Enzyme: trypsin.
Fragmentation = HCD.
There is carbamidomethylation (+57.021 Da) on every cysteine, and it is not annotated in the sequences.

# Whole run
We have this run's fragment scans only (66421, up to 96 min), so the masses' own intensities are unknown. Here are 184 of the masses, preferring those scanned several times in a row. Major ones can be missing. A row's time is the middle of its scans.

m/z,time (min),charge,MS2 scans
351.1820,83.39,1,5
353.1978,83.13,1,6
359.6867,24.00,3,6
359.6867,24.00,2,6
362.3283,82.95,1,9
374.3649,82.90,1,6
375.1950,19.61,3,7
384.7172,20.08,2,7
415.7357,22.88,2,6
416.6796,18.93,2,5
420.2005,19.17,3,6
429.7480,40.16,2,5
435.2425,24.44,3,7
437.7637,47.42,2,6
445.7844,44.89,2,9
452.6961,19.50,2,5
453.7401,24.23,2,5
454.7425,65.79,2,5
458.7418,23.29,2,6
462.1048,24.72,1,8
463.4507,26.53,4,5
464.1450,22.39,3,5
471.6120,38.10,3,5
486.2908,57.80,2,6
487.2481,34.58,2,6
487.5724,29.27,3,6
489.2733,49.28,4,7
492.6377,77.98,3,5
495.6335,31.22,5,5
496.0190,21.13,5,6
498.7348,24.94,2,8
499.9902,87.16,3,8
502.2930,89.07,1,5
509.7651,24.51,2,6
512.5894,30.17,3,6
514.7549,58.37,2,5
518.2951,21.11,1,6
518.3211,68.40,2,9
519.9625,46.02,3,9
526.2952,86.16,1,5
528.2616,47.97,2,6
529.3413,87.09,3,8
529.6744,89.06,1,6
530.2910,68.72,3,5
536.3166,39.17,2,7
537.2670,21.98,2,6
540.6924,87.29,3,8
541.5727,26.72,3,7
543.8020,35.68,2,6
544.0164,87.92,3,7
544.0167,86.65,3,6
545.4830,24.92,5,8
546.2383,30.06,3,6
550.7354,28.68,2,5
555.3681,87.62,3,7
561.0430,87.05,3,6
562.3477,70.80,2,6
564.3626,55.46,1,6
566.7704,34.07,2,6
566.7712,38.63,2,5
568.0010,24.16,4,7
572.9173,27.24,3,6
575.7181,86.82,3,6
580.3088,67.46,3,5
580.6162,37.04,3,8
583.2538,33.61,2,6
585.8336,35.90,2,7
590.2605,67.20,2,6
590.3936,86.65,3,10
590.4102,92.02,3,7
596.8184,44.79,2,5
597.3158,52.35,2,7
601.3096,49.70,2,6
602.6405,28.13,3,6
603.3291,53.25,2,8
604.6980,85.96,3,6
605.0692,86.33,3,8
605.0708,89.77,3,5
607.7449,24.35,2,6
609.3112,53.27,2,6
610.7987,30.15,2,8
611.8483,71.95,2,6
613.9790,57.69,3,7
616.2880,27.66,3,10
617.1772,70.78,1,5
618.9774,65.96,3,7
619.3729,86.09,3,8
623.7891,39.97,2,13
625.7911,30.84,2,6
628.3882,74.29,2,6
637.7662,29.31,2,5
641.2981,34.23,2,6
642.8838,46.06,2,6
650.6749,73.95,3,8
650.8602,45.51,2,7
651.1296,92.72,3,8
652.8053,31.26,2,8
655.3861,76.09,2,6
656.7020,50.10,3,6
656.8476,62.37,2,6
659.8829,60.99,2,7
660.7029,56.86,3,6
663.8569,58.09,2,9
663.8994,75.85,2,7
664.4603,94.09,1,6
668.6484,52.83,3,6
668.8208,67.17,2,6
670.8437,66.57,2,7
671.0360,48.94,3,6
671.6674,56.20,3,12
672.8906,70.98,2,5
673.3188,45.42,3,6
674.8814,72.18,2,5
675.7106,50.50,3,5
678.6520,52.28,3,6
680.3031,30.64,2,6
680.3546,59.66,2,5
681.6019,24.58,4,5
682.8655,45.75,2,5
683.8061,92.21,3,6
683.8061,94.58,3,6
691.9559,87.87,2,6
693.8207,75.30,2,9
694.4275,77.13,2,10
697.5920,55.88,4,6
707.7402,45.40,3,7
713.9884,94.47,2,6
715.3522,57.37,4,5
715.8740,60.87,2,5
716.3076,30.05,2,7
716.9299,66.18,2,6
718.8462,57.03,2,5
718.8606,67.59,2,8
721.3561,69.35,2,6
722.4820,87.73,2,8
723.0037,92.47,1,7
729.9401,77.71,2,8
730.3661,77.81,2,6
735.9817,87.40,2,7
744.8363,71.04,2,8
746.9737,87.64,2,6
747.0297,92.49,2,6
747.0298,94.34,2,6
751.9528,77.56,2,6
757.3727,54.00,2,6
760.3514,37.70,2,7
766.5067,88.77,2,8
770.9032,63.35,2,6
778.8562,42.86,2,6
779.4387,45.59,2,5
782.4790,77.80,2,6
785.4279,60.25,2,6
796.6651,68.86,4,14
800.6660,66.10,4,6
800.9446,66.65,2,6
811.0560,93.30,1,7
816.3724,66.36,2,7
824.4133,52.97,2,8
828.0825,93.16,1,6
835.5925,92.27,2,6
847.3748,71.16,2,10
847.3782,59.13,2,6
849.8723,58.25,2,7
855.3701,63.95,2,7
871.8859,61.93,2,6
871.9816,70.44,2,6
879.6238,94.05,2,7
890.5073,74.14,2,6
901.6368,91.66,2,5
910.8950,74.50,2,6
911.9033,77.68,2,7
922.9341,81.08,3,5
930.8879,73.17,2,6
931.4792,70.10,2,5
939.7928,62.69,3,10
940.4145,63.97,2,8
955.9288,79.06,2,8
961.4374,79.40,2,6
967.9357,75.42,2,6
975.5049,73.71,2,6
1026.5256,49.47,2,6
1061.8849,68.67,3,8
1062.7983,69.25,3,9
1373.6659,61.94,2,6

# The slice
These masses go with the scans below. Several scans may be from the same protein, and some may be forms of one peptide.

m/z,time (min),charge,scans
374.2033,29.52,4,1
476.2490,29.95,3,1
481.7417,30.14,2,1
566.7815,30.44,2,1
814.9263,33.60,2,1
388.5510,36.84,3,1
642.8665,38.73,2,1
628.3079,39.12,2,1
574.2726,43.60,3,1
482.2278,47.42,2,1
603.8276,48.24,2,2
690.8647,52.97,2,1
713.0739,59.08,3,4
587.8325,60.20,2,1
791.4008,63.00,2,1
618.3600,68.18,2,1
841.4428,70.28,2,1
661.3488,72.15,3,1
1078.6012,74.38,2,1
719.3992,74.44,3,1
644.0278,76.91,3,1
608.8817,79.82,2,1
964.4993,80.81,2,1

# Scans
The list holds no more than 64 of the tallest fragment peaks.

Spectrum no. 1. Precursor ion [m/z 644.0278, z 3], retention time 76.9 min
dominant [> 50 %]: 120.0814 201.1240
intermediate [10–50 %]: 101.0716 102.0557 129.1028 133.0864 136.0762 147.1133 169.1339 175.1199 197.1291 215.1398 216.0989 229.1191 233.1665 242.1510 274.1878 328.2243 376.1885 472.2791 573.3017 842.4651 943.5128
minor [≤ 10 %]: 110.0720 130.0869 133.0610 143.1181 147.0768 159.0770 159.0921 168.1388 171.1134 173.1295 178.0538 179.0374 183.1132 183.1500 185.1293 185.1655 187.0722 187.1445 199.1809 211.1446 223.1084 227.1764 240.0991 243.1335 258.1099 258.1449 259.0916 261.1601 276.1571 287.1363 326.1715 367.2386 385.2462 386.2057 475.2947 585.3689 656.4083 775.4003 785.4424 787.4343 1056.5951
ID: DLFISQAVLTGEALPVEK
Estimated probability: 0.99
Marked peaks: {"imm. Q": 101.0716, "imm. E": 102.0557, "imm. F": 120.0814, "y1-H2O": 129.1028, "y1-NH3": 130.0869, "int AV-CO": 143.1181, "y1": 147.1133, "int TG": 159.0770, "int PV-CO": 169.1339, "int AV": 171.1134, "int LP-CO": 183.1500, "int AL": 185.1293, "int GE": 187.0722, "int LT-CO": 187.1445, "int PV": 197.1291, "a2": 201.1240, "int LP": 211.1446, "int LT": 215.1398, "int SQ": 216.0989, "b2": 229.1191, "int LF-CO": 233.1665, "int GEA-H2O": 240.0991, "int GEA": 258.1099, "y2-H2O": 258.1449, "int LF": 261.1601, "y2": 276.1571, "int SQA": 287.1363, "int PVE": 326.1715, "b3": 376.1885, "int AVLT": 385.2462, "int SQAV": 386.2057, "y4": 472.2791, "y5": 585.3689, "b7": 775.4003, "y7": 785.4424, "y8": 842.4651, "y9": 943.5128, "y10": 1056.5951}

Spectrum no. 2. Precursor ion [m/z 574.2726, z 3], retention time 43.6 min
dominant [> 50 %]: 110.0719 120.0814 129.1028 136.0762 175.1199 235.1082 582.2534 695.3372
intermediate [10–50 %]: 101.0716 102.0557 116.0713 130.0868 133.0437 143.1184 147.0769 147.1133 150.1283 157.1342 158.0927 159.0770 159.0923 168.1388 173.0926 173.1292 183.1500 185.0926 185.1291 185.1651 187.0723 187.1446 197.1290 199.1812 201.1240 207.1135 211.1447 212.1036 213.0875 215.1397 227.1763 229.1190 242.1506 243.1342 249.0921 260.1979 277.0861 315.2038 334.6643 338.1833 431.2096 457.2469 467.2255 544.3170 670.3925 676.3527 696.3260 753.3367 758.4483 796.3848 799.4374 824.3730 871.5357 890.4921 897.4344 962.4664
ID: GELHCVGATTLN[Deamidated]EYR
Estimated probability: 0.99
Marked peaks: {"imm. E": 102.0557, "imm. H": 110.0719, "imm. C(cam)": 133.0437, "imm. Y": 136.0762, "y1-NH3": 158.0927, "a2": 159.0770, "y1": 175.1199, "b2": 187.0723, "y2": 338.1833, "y3": 467.2255, "y4": 582.2534, "y5": 695.3372, "b7": 753.3367, "y6": 796.3848, "b8": 824.3730, "y7": 897.4344}

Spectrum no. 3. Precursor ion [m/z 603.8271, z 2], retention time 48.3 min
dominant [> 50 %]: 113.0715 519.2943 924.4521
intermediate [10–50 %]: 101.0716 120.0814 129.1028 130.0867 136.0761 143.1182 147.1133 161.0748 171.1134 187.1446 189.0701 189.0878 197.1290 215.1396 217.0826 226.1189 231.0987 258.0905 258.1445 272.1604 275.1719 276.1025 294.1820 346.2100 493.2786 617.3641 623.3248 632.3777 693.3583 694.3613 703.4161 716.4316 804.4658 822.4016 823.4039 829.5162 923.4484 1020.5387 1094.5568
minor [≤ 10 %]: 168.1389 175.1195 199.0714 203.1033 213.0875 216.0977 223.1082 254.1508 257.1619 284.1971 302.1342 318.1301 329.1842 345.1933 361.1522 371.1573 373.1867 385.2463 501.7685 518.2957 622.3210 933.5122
ID: VSDVLAEAFQK
Estimated probability: 0.90
Marked peaks: {"imm. Q": 101.0716, "imm. F": 120.0814, "y1-H2O": 129.1028, "y1-NH3": 130.0867, "y1": 147.1133, "y2-H2O": 257.1619, "y2-NH3": 258.1445, "y2": 275.1719, "b3": 302.1342, "y4": 493.2786, "y9-H2O²⁺": 501.7685, "y5": 622.3210, "y6": 693.3583, "y9": 1020.5387}

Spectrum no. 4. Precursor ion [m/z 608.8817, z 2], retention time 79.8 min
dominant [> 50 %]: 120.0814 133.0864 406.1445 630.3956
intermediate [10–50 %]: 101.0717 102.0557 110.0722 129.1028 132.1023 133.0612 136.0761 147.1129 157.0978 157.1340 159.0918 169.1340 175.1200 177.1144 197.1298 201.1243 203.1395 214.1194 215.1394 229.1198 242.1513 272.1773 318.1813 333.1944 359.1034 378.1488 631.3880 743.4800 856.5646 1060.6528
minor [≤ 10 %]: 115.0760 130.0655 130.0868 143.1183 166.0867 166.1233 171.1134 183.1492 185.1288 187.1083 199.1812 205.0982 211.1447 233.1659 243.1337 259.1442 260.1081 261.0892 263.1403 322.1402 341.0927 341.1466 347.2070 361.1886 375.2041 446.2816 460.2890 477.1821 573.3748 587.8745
ID: GVGFLIGLLATR
Estimated probability: 0.99
Marked peaks: {"imm. F": 120.0814, "a2": 129.1028, "b2": 157.0978, "y1": 175.1200, "b3": 214.1194, "y2-NH3": 259.1442, "int GFL": 318.1813, "a4": 333.1944, "y3": 347.2070, "b4": 361.1886, "y4": 460.2890, "y5": 573.3748, "y6": 630.3956, "y7": 743.4800, "y8": 856.5646, "y10": 1060.6528}

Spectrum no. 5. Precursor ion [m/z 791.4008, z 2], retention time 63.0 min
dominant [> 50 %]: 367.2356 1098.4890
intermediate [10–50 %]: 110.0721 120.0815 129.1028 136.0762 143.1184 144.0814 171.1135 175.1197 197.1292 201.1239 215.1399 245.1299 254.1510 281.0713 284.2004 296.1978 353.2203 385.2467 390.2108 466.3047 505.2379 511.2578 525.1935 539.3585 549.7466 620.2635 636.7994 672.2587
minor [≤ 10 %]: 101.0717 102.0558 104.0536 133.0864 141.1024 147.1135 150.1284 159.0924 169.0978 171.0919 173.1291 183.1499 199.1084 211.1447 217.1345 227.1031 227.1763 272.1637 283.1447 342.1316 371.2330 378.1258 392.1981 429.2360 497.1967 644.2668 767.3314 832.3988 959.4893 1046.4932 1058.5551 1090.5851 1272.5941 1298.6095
ID: AVITVPAYFDDSQR
Estimated probability: 0.99
Marked peaks: {"imm. Q": 101.0717, "imm. F": 120.0815, "imm. Y": 136.0762, "int PA-CO": 141.1024, "a2": 143.1184, "int PA": 169.0978, "b2": 171.1135, "int TV-CO": 173.1291, "y1": 175.1197, "int VP": 197.1292, "int TV": 201.1239, "int IT": 215.1399, "b3": 284.2004, "b4-H2O": 367.2356, "b4": 385.2467, "y3": 390.2108, "b5-H2O": 466.3047, "y4": 505.2379, "y9²⁺": 549.7466, "y5": 620.2635, "y6": 767.3314, "y9": 1098.4890, "y11": 1298.6095}

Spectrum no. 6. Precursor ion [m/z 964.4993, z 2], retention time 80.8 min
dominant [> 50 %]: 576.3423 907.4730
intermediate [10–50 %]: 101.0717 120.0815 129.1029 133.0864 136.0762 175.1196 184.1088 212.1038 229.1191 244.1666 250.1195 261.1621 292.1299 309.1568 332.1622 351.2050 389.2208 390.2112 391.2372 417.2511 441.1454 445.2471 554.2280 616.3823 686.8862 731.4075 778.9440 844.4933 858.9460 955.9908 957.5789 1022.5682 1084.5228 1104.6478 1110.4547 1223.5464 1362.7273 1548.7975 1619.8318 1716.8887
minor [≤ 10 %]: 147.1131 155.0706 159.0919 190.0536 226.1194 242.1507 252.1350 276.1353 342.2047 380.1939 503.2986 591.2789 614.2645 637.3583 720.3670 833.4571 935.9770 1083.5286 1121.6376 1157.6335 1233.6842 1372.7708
ID: not identified

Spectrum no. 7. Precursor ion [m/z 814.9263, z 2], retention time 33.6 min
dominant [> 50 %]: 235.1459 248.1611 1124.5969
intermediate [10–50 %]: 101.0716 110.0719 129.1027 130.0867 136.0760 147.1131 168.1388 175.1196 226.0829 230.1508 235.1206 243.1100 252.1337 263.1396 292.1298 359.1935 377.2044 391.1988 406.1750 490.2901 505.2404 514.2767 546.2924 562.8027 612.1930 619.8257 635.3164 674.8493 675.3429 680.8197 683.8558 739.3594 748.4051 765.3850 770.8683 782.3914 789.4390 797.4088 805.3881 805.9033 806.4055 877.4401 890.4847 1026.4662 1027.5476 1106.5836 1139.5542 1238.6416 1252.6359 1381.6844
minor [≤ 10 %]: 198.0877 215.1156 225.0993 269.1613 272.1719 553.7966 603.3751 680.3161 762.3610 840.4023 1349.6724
ID: VYQNPHTGELIETK
Estimated probability: 0.99
Marked peaks: {"imm. Q": 101.0716, "imm. H": 110.0719, "y1-H2O": 129.1027, "y1-NH3": 130.0867, "imm. Y": 136.0760, "y1": 147.1131, "int QN-CO": 215.1156, "y2-H2O": 230.1508, "int PH": 235.1206, "a2": 235.1459, "int QN": 243.1100, "y2": 248.1611, "b2": 263.1396, "int YQ": 292.1298, "y3-H2O": 359.1935, "y3": 377.2044, "b3": 391.1988, "int YQN": 406.1750, "y4": 490.2901, "b4": 505.2404, "y9²⁺": 514.2767, "y10-H2O²⁺": 553.7966, "y10²⁺": 562.8027, "y5": 603.3751, "y11²⁺": 619.8257, "int PHTGEL": 635.3164, "y12-H2O²⁺": 674.8493, "y12-NH3²⁺": 675.3429, "y12²⁺": 683.8558, "b6": 739.3594, "y13²⁺": 765.3850, "y7": 789.4390, "parent-NH3²⁺": 806.4055, "b7": 840.4023, "y8": 890.4847, "b9": 1026.4662, "y9": 1027.5476, "y10-H2O": 1106.5836, "y10": 1124.5969, "b10": 1139.5542, "y11": 1238.6416, "b11": 1252.6359, "y12-NH3": 1349.6724, "b12": 1381.6844}

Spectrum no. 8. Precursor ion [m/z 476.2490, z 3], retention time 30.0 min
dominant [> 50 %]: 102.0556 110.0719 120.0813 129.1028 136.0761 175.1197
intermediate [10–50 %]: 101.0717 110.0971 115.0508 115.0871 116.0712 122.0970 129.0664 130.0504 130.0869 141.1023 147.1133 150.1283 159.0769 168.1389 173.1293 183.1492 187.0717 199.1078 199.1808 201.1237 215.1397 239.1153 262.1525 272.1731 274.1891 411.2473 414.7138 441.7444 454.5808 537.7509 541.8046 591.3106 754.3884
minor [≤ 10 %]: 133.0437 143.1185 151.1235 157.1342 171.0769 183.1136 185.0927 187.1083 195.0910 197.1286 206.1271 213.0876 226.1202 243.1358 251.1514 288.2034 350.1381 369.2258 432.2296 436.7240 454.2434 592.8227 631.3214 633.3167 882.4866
ID: GGETSLKDEVHVR
Estimated probability: 0.99
Marked peaks: {"imm. E": 102.0556, "imm. H": 110.0719, "b2": 115.0508, "y1": 175.1197, "y3²⁺": 206.1271, "y2": 274.1891, "y3": 411.2473, "y7²⁺": 441.7444, "y9²⁺": 541.8046, "y6": 754.3884, "y7": 882.4866}

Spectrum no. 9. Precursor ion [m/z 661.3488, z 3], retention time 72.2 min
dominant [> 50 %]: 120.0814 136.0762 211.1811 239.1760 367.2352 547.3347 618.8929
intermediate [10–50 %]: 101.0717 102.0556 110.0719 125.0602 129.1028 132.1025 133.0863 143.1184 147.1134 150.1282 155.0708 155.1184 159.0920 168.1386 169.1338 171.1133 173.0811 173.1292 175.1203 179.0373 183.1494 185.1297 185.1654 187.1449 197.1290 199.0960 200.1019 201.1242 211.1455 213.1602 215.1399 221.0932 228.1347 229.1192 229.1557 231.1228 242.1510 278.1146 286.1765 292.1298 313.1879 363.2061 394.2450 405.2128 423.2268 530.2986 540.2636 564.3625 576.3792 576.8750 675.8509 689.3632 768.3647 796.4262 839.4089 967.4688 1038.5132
ID: YGGLGALAGALAGAAIDHNNR
Estimated probability: 0.99
Marked peaks: {"imm. H": 110.0719, "imm. Y": 136.0762, "y1": 175.1203, "b2": 221.0932, "b3": 278.1146, "y4": 540.2636, "y14²⁺": 675.8509, "y6": 768.3647, "y17²⁺": 796.4262, "y7": 839.4089, "y9": 967.4688, "y10": 1038.5132}

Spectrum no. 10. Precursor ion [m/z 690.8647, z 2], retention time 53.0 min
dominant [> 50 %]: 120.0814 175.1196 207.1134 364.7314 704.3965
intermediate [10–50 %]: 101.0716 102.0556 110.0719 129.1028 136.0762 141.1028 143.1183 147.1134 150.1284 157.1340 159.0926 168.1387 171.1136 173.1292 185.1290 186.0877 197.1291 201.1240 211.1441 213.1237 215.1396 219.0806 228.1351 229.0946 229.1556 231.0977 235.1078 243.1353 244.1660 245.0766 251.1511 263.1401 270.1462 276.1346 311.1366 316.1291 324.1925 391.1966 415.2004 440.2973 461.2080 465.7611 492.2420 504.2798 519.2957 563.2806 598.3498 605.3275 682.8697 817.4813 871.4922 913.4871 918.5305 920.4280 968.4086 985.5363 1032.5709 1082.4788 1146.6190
ID: SFNNTIVTITDR
Estimated probability: 0.99
Marked peaks: {"imm. F": 120.0814, "y1": 175.1196, "a2": 207.1134, "b2": 235.1078, "y3": 391.1966, "y4": 504.2798, "y5": 605.3275, "y6": 704.3965, "y7": 817.4813, "y8": 918.5305, "y9": 1032.5709, "y10": 1146.6190}

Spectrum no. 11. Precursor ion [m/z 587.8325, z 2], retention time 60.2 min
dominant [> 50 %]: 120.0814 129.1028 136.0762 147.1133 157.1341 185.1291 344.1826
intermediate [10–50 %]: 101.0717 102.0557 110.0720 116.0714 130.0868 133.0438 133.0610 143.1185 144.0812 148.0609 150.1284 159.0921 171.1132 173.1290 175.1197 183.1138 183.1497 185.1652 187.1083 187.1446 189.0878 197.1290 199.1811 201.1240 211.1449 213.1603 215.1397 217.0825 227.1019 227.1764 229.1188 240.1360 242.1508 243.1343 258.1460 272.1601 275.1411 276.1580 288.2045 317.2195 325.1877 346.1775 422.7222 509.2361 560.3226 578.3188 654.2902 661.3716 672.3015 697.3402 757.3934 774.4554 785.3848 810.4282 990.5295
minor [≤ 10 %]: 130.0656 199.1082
ID: ALSELTGWAVK
Estimated probability: 0.99
Marked peaks: {"imm. E": 102.0557, "y1-H2O": 129.1028, "y1-NH3": 130.0868, "y1": 147.1133, "a2": 157.1341, "imm. W": 159.0921, "b2": 185.1291, "b3": 272.1601, "y3": 317.2195, "int ELT": 344.1826, "y5": 560.3226, "y6": 661.3716, "y7": 774.4554, "y9": 990.5295}

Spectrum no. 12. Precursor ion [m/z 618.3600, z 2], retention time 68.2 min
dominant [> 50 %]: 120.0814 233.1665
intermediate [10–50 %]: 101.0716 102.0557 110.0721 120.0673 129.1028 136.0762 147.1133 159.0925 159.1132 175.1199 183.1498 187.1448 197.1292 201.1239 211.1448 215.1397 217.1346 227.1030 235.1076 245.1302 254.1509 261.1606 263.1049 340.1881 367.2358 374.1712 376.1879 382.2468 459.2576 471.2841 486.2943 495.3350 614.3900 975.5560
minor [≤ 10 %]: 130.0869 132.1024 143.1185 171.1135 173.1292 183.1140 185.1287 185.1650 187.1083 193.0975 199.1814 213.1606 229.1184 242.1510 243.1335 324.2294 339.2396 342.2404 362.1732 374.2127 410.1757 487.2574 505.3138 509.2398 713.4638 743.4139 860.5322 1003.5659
ID: LTGTIKVFDGGK
Estimated probability: 0.99
Marked peaks: {"imm. F": 120.0814, "y1-H2O": 129.1028, "y1-NH3": 130.0869, "y1": 147.1133, "y2-NH3": 187.1083, "a2": 187.1448, "b2-H2O": 197.1292, "b2": 215.1397, "b3-H2O": 254.1509, "y3": 261.1606, "int VFD": 362.1732, "y4": 376.1879, "b5": 486.2943, "b6": 614.3900, "b7": 713.4638, "b8": 860.5322, "b9": 975.5560, "y10-H2O": 1003.5659}

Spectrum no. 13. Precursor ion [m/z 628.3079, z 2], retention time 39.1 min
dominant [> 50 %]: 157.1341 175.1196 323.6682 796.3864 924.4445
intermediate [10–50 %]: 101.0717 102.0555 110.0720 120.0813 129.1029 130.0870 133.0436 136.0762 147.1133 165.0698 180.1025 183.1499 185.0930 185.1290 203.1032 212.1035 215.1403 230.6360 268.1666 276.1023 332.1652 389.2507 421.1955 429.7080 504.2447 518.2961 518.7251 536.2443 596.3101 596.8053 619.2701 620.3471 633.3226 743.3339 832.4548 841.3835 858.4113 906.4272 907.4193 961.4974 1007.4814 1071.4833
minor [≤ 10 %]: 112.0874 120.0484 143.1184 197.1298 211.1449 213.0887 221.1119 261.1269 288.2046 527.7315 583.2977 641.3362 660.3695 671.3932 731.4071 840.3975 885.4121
ID: ALM[Oxidation]QYDETLR
Estimated probability: 0.99
Marked peaks: {"imm. Q": 101.0717, "imm. E": 102.0555, "imm. R-NH3": 112.0874, "imm. Y": 136.0762, "a2": 157.1341, "y1": 175.1196, "b2": 185.1290, "int TL-H2O": 197.1298, "int TL": 215.1403, "int LM[Oxidation]": 261.1269, "b3-CH4SO": 268.1666, "int M[Oxidation]Q": 276.1023, "y2": 288.2046, "b3": 332.1652, "y3": 389.2507, "y8-CH4SO²⁺": 504.2447, "y4": 518.2961, "y8-NH3²⁺": 527.7315, "y8²⁺": 536.2443, "parent-CH4SO²⁺": 596.3101, "y5": 633.3226, "y6": 796.3864, "y7-H2O": 906.4272, "y7-NH3": 907.4193, "y7": 924.4445, "y8-CH4SO": 1007.4814, "y8": 1071.4833}

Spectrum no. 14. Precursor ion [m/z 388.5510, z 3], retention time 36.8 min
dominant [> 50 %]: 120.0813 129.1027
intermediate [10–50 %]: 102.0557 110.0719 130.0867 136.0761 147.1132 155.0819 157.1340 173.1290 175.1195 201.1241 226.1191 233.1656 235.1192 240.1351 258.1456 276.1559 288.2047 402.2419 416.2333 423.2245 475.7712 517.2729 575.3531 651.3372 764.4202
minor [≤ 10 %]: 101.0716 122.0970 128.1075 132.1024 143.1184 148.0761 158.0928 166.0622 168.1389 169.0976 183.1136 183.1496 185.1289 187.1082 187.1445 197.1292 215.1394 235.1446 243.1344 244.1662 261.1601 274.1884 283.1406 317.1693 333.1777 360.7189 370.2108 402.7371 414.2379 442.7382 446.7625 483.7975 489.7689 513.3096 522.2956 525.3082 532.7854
ID: VGDKIEVFEK
Estimated probability: 0.99
Marked peaks: {"imm. E": 102.0557, "imm. F": 120.0813, "a2": 129.1027, "y1-NH3": 130.0867, "y1": 147.1132, "y2-H2O": 258.1456, "y2": 276.1559, "y5-H2O²⁺": 317.1693, "int GDKI": 414.2379, "y3": 423.2245, "y7²⁺": 446.7625, "b5": 513.3096, "y4": 522.2956, "y9²⁺": 532.7854, "y5": 651.3372, "y6": 764.4202}

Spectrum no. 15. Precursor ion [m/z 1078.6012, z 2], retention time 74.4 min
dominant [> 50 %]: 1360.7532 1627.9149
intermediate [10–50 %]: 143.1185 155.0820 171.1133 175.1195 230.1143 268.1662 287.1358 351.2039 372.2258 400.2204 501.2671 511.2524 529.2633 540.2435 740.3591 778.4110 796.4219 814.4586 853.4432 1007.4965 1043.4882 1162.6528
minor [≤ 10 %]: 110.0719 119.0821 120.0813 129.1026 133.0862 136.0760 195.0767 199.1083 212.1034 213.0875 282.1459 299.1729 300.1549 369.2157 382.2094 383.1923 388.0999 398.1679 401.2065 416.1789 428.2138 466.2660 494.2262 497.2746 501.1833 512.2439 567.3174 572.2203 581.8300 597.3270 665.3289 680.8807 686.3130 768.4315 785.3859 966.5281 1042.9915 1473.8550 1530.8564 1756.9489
ID: TQGLEPGLPTPVIITVYSDR
Estimated probability: 0.70
Other candidates: TQGIEPGLPTPVIITVYSDR (0.20)
Marked peaks for the first candidate: {"imm. Y": 136.0760, "int GL-CO": 143.1185, "int PG": 155.0820, "int GL": 171.1133, "y1": 175.1195, "int PT": 199.1083, "b2-H2O": 212.1034, "b2-NH3": 213.0875, "b2": 230.1143, "int PGL": 268.1662, "int GLE-H2O": 282.1459, "b3": 287.1358, "int QGL": 299.1729, "int GLE": 300.1549, "int GLPT": 369.2157, "a4": 372.2258, "b4-H2O": 382.2094, "b4-NH3": 383.1923, "b4": 400.2204, "int QGLE": 428.2138, "int PGLPT": 466.2660, "a5": 501.2671, "b5-H2O": 511.2524, "b5": 529.2633, "y4": 540.2435, "y10²⁺": 581.8300, "b7-H2O": 665.3289, "y12²⁺": 680.8807, "y6": 740.3591, "a8": 768.4315, "b8-H2O": 778.4110, "b8": 796.4219, "y15²⁺": 814.4586, "y7": 853.4432, "y8": 966.5281, "y10": 1162.6528, "y12": 1360.7532, "y14": 1530.8564, "y15": 1627.9149, "y16": 1756.9489}

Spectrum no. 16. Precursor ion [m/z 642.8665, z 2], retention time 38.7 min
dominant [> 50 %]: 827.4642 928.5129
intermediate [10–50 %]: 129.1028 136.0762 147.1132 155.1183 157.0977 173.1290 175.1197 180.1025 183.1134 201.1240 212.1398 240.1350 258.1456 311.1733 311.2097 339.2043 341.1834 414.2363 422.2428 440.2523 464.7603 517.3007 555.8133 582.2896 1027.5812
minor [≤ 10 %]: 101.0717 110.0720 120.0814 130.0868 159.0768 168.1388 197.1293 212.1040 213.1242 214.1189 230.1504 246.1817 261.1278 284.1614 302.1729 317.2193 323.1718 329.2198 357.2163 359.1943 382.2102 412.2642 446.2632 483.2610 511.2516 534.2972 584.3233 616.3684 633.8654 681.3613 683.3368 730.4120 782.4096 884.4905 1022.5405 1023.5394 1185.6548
ID: unassigned

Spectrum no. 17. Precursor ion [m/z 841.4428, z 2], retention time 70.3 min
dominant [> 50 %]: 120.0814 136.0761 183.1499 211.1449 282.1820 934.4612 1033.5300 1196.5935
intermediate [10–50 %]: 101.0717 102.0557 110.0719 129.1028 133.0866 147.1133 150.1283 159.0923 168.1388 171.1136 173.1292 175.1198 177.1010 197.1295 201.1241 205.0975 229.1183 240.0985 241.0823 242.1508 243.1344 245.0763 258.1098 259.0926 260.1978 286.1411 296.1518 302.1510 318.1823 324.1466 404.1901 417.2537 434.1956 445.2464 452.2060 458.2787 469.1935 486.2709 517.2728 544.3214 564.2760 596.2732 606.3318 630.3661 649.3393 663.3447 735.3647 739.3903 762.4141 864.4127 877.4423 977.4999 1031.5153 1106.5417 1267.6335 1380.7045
ID: GFPIAYVGDVVGTGSSR
Estimated probability: 0.90
Marked peaks: {"imm. F": 120.0814, "imm. Y": 136.0761, "y1": 175.1198, "a2": 177.1010, "int PI-CO": 183.1499, "b2": 205.0975, "int PI": 211.1449, "int PIA": 282.1820, "b3": 302.1510, "int PIAY": 445.2464, "a5": 458.2787, "b5": 486.2709, "y11²⁺": 517.2728, "y6": 564.2760, "b6": 649.3393, "y7": 663.3447, "y15²⁺": 739.3903, "y8": 762.4141, "y9": 877.4423, "y10": 934.4612, "y11": 1033.5300, "y12": 1196.5935, "y13": 1267.6335, "y14": 1380.7045}

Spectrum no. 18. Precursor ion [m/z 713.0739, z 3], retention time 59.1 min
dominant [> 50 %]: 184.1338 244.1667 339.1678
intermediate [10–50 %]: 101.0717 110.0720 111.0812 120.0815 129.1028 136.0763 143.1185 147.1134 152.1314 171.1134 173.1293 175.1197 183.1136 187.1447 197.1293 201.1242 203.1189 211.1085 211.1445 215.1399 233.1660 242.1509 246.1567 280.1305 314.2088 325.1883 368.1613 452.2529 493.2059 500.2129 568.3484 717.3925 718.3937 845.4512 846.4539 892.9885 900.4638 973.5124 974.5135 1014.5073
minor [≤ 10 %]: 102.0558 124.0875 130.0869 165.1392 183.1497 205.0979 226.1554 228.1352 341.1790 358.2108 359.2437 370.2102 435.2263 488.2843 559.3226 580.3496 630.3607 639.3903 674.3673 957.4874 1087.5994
ID: AVAAAVFGDATKVKFSQLNAK via the M+1 peak
Estimated probability: 0.50
Marked peaks: {"imm. Q": 101.0717, "imm. F": 120.0815, "y1-H2O": 129.1028, "y1-NH3": 130.0869, "a2": 143.1185, "y1": 147.1134, "b2": 171.1134, "y2-NH3": 201.1242, "b3": 242.1509, "b7": 630.3607, "b17²⁺": 846.4539}

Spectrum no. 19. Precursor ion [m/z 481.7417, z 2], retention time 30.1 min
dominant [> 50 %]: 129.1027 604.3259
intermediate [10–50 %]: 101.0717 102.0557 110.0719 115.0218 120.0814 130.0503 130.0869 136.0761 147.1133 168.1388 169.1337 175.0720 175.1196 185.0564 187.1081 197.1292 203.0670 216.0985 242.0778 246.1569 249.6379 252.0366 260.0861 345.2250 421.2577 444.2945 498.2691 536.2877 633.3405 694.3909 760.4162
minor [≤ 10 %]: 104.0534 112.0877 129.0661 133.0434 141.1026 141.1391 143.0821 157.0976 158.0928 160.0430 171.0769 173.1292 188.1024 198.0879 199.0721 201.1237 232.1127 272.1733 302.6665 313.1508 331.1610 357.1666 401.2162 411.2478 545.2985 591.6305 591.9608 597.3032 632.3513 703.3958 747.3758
ID: DSGVCVVAR
Estimated probability: 0.99
Marked peaks: {"imm. R-NH3": 112.0877, "imm. C(cam)": 133.0434, "y1-NH3": 158.0928, "a2": 175.0720, "y1": 175.1196, "b2-H2O": 185.0564, "b2": 203.0670, "b3-H2O": 242.0778, "y2": 246.1569, "b3": 260.0861, "y5²⁺": 302.6665, "y3": 345.2250, "y4": 444.2945, "y5": 604.3259, "y6": 703.3958, "y7": 760.4162}

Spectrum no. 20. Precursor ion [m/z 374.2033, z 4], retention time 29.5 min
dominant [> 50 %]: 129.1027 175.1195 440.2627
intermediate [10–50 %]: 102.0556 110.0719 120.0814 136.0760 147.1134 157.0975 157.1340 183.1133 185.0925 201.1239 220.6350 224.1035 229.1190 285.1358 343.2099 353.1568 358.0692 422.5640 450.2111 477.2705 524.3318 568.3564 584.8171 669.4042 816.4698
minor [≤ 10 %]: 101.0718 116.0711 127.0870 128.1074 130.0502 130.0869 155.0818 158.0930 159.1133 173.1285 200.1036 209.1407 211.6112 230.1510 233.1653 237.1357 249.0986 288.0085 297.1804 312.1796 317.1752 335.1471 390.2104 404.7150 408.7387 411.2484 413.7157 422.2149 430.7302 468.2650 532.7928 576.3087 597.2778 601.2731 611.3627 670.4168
ID: LDPSQHFTKPPAR
Estimated probability: 0.99
Marked peaks: {"imm. Q": 101.0718, "imm. H": 110.0719, "imm. F": 120.0814, "int PS-CO": 157.0975, "y1-NH3": 158.0930, "y1": 175.1195, "int PS": 185.0925, "a2": 201.1239, "y4²⁺": 220.6350, "b2": 229.1190, "int TK": 230.1510, "int HF": 285.1358, "y11⁴⁺": 317.1752, "int SQH-H2O": 335.1471, "y3": 343.2099, "int SQH": 353.1568, "y10³⁺": 390.2104, "y7²⁺": 408.7387, "y11³⁺": 422.5640, "y4": 440.2627, "int PSQH": 450.2111, "y8-H2O²⁺": 468.2650, "y8²⁺": 477.2705, "y5": 568.3564, "y10-NH3²⁺": 576.3087, "y10²⁺": 584.8171, "int PSQHF": 597.2778, "y6": 669.4042, "y7": 816.4698}

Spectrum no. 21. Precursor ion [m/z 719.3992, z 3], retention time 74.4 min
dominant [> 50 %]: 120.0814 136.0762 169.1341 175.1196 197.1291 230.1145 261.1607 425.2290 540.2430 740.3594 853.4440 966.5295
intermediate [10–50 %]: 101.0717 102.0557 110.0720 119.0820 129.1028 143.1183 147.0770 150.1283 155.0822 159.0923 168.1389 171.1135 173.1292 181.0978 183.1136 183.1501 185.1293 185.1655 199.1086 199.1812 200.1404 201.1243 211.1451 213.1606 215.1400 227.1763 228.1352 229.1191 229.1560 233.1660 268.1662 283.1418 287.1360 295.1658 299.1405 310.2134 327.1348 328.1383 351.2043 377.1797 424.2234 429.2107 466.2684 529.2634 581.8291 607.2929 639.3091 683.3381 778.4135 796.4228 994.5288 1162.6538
ID: TQGLEPGLPTPVIITVYSDR
Estimated probability: 0.80
Other candidates: TQGIEPGLPTPVIITVYSDR (0.20)
Marked peaks for the first candidate: {"imm. Q": 101.0717, "imm. E": 102.0557, "imm. Y": 136.0762, "y1": 175.1196, "b2": 230.1145, "int PGL": 268.1662, "b3": 287.1360, "int PVI": 310.2134, "y3": 377.1797, "int PGLPT": 466.2684, "b5": 529.2634, "y4": 540.2430, "y10²⁺": 581.8291, "y5": 639.3091, "b7": 683.3381, "y6": 740.3594, "b8-H2O": 778.4135, "b8": 796.4228, "y7": 853.4440, "y8": 966.5295, "b10": 994.5288, "y10": 1162.6538}

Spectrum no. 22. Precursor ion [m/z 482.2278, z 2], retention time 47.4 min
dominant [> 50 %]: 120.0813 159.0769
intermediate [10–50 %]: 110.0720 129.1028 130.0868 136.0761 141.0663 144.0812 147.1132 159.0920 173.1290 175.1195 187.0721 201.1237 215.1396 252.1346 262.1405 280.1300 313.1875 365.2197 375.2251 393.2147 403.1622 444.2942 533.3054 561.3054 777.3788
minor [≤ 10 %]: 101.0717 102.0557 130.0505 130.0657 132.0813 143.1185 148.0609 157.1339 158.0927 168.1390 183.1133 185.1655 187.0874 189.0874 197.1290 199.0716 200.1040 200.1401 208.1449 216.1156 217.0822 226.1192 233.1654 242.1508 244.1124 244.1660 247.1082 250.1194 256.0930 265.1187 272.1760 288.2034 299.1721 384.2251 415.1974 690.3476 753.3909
ID: DASEWLDK
Estimated probability: 0.99
Marked peaks: {"imm. E": 102.0557, "y1-H2O": 129.1028, "y1-NH3": 130.0868, "y1": 147.1132, "a2": 159.0769, "imm. W": 159.0920, "b2": 187.0721, "b3-H2O": 256.0930, "y2": 262.1405, "y3": 375.2251, "int SEW": 403.1622, "int WLD": 415.1974, "y4": 561.3054, "y5": 690.3476, "y6": 777.3788}

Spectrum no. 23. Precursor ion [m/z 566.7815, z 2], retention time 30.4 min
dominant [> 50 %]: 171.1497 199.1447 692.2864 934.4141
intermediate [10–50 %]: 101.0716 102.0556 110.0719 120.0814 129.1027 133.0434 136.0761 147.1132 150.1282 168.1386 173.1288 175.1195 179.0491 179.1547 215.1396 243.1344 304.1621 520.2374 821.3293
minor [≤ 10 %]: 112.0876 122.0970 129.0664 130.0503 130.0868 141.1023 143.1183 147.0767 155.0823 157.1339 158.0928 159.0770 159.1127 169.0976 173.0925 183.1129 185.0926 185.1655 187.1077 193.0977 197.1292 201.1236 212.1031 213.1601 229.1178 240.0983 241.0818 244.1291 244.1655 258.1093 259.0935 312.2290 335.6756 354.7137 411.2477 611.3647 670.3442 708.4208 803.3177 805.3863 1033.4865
ID: VVLEGN[Deamidated]TDER
Estimated probability: 0.98
Marked peaks: {"imm. E": 102.0556, "imm. R-NH3": 112.0876, "y1-NH3": 158.0928, "a2": 171.1497, "y1": 175.1195, "int VL-CO": 185.1655, "b2": 199.1447, "int VL": 213.1601, "int LE-CO": 215.1396, "int LE": 243.1344, "y2": 304.1621, "b3": 312.2290, "y4": 520.2374, "y6": 692.2864, "y7-H2O": 803.3177, "y7": 821.3293, "y8": 934.4141, "y9": 1033.4865}

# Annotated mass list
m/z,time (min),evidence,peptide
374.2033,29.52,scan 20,LDPSQHFTKPPAR
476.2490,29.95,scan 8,GGETSLKDEVHVR
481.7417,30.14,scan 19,DSGVCVVAR
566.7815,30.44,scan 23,VVLEGN[Deamidated]TDER
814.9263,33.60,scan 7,VYQNPHTGELIETK
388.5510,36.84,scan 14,VGDKIEVFEK
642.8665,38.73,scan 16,unlabelled
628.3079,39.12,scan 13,ALM[Oxidation]QYDETLR
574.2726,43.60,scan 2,GELHCVGATTLN[Deamidated]EYR
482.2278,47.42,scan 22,DASEWLDK
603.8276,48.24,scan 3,VSDVLAEAFQK
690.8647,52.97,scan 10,SFNNTIVTITDR
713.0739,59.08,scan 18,AVAAAVFGDATKVKFSQLNAK via the M+1 peak (uncertain)
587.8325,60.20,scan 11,ALSELTGWAVK
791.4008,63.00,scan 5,AVITVPAYFDDSQR
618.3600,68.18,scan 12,LTGTIKVFDGGK
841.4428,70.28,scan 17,GFPIAYVGDVVGTGSSR
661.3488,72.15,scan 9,YGGLGALAGALAGAAIDHNNR
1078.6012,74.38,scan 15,TQGLEPGLPTPVIITVYSDR (I or L uncertain)
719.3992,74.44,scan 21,TQGLEPGLPTPVIITVYSDR (I or L uncertain)
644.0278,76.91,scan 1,DLFISQAVLTGEALPVEK
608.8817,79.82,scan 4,GVGFLIGLLATR
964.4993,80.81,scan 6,unlabelled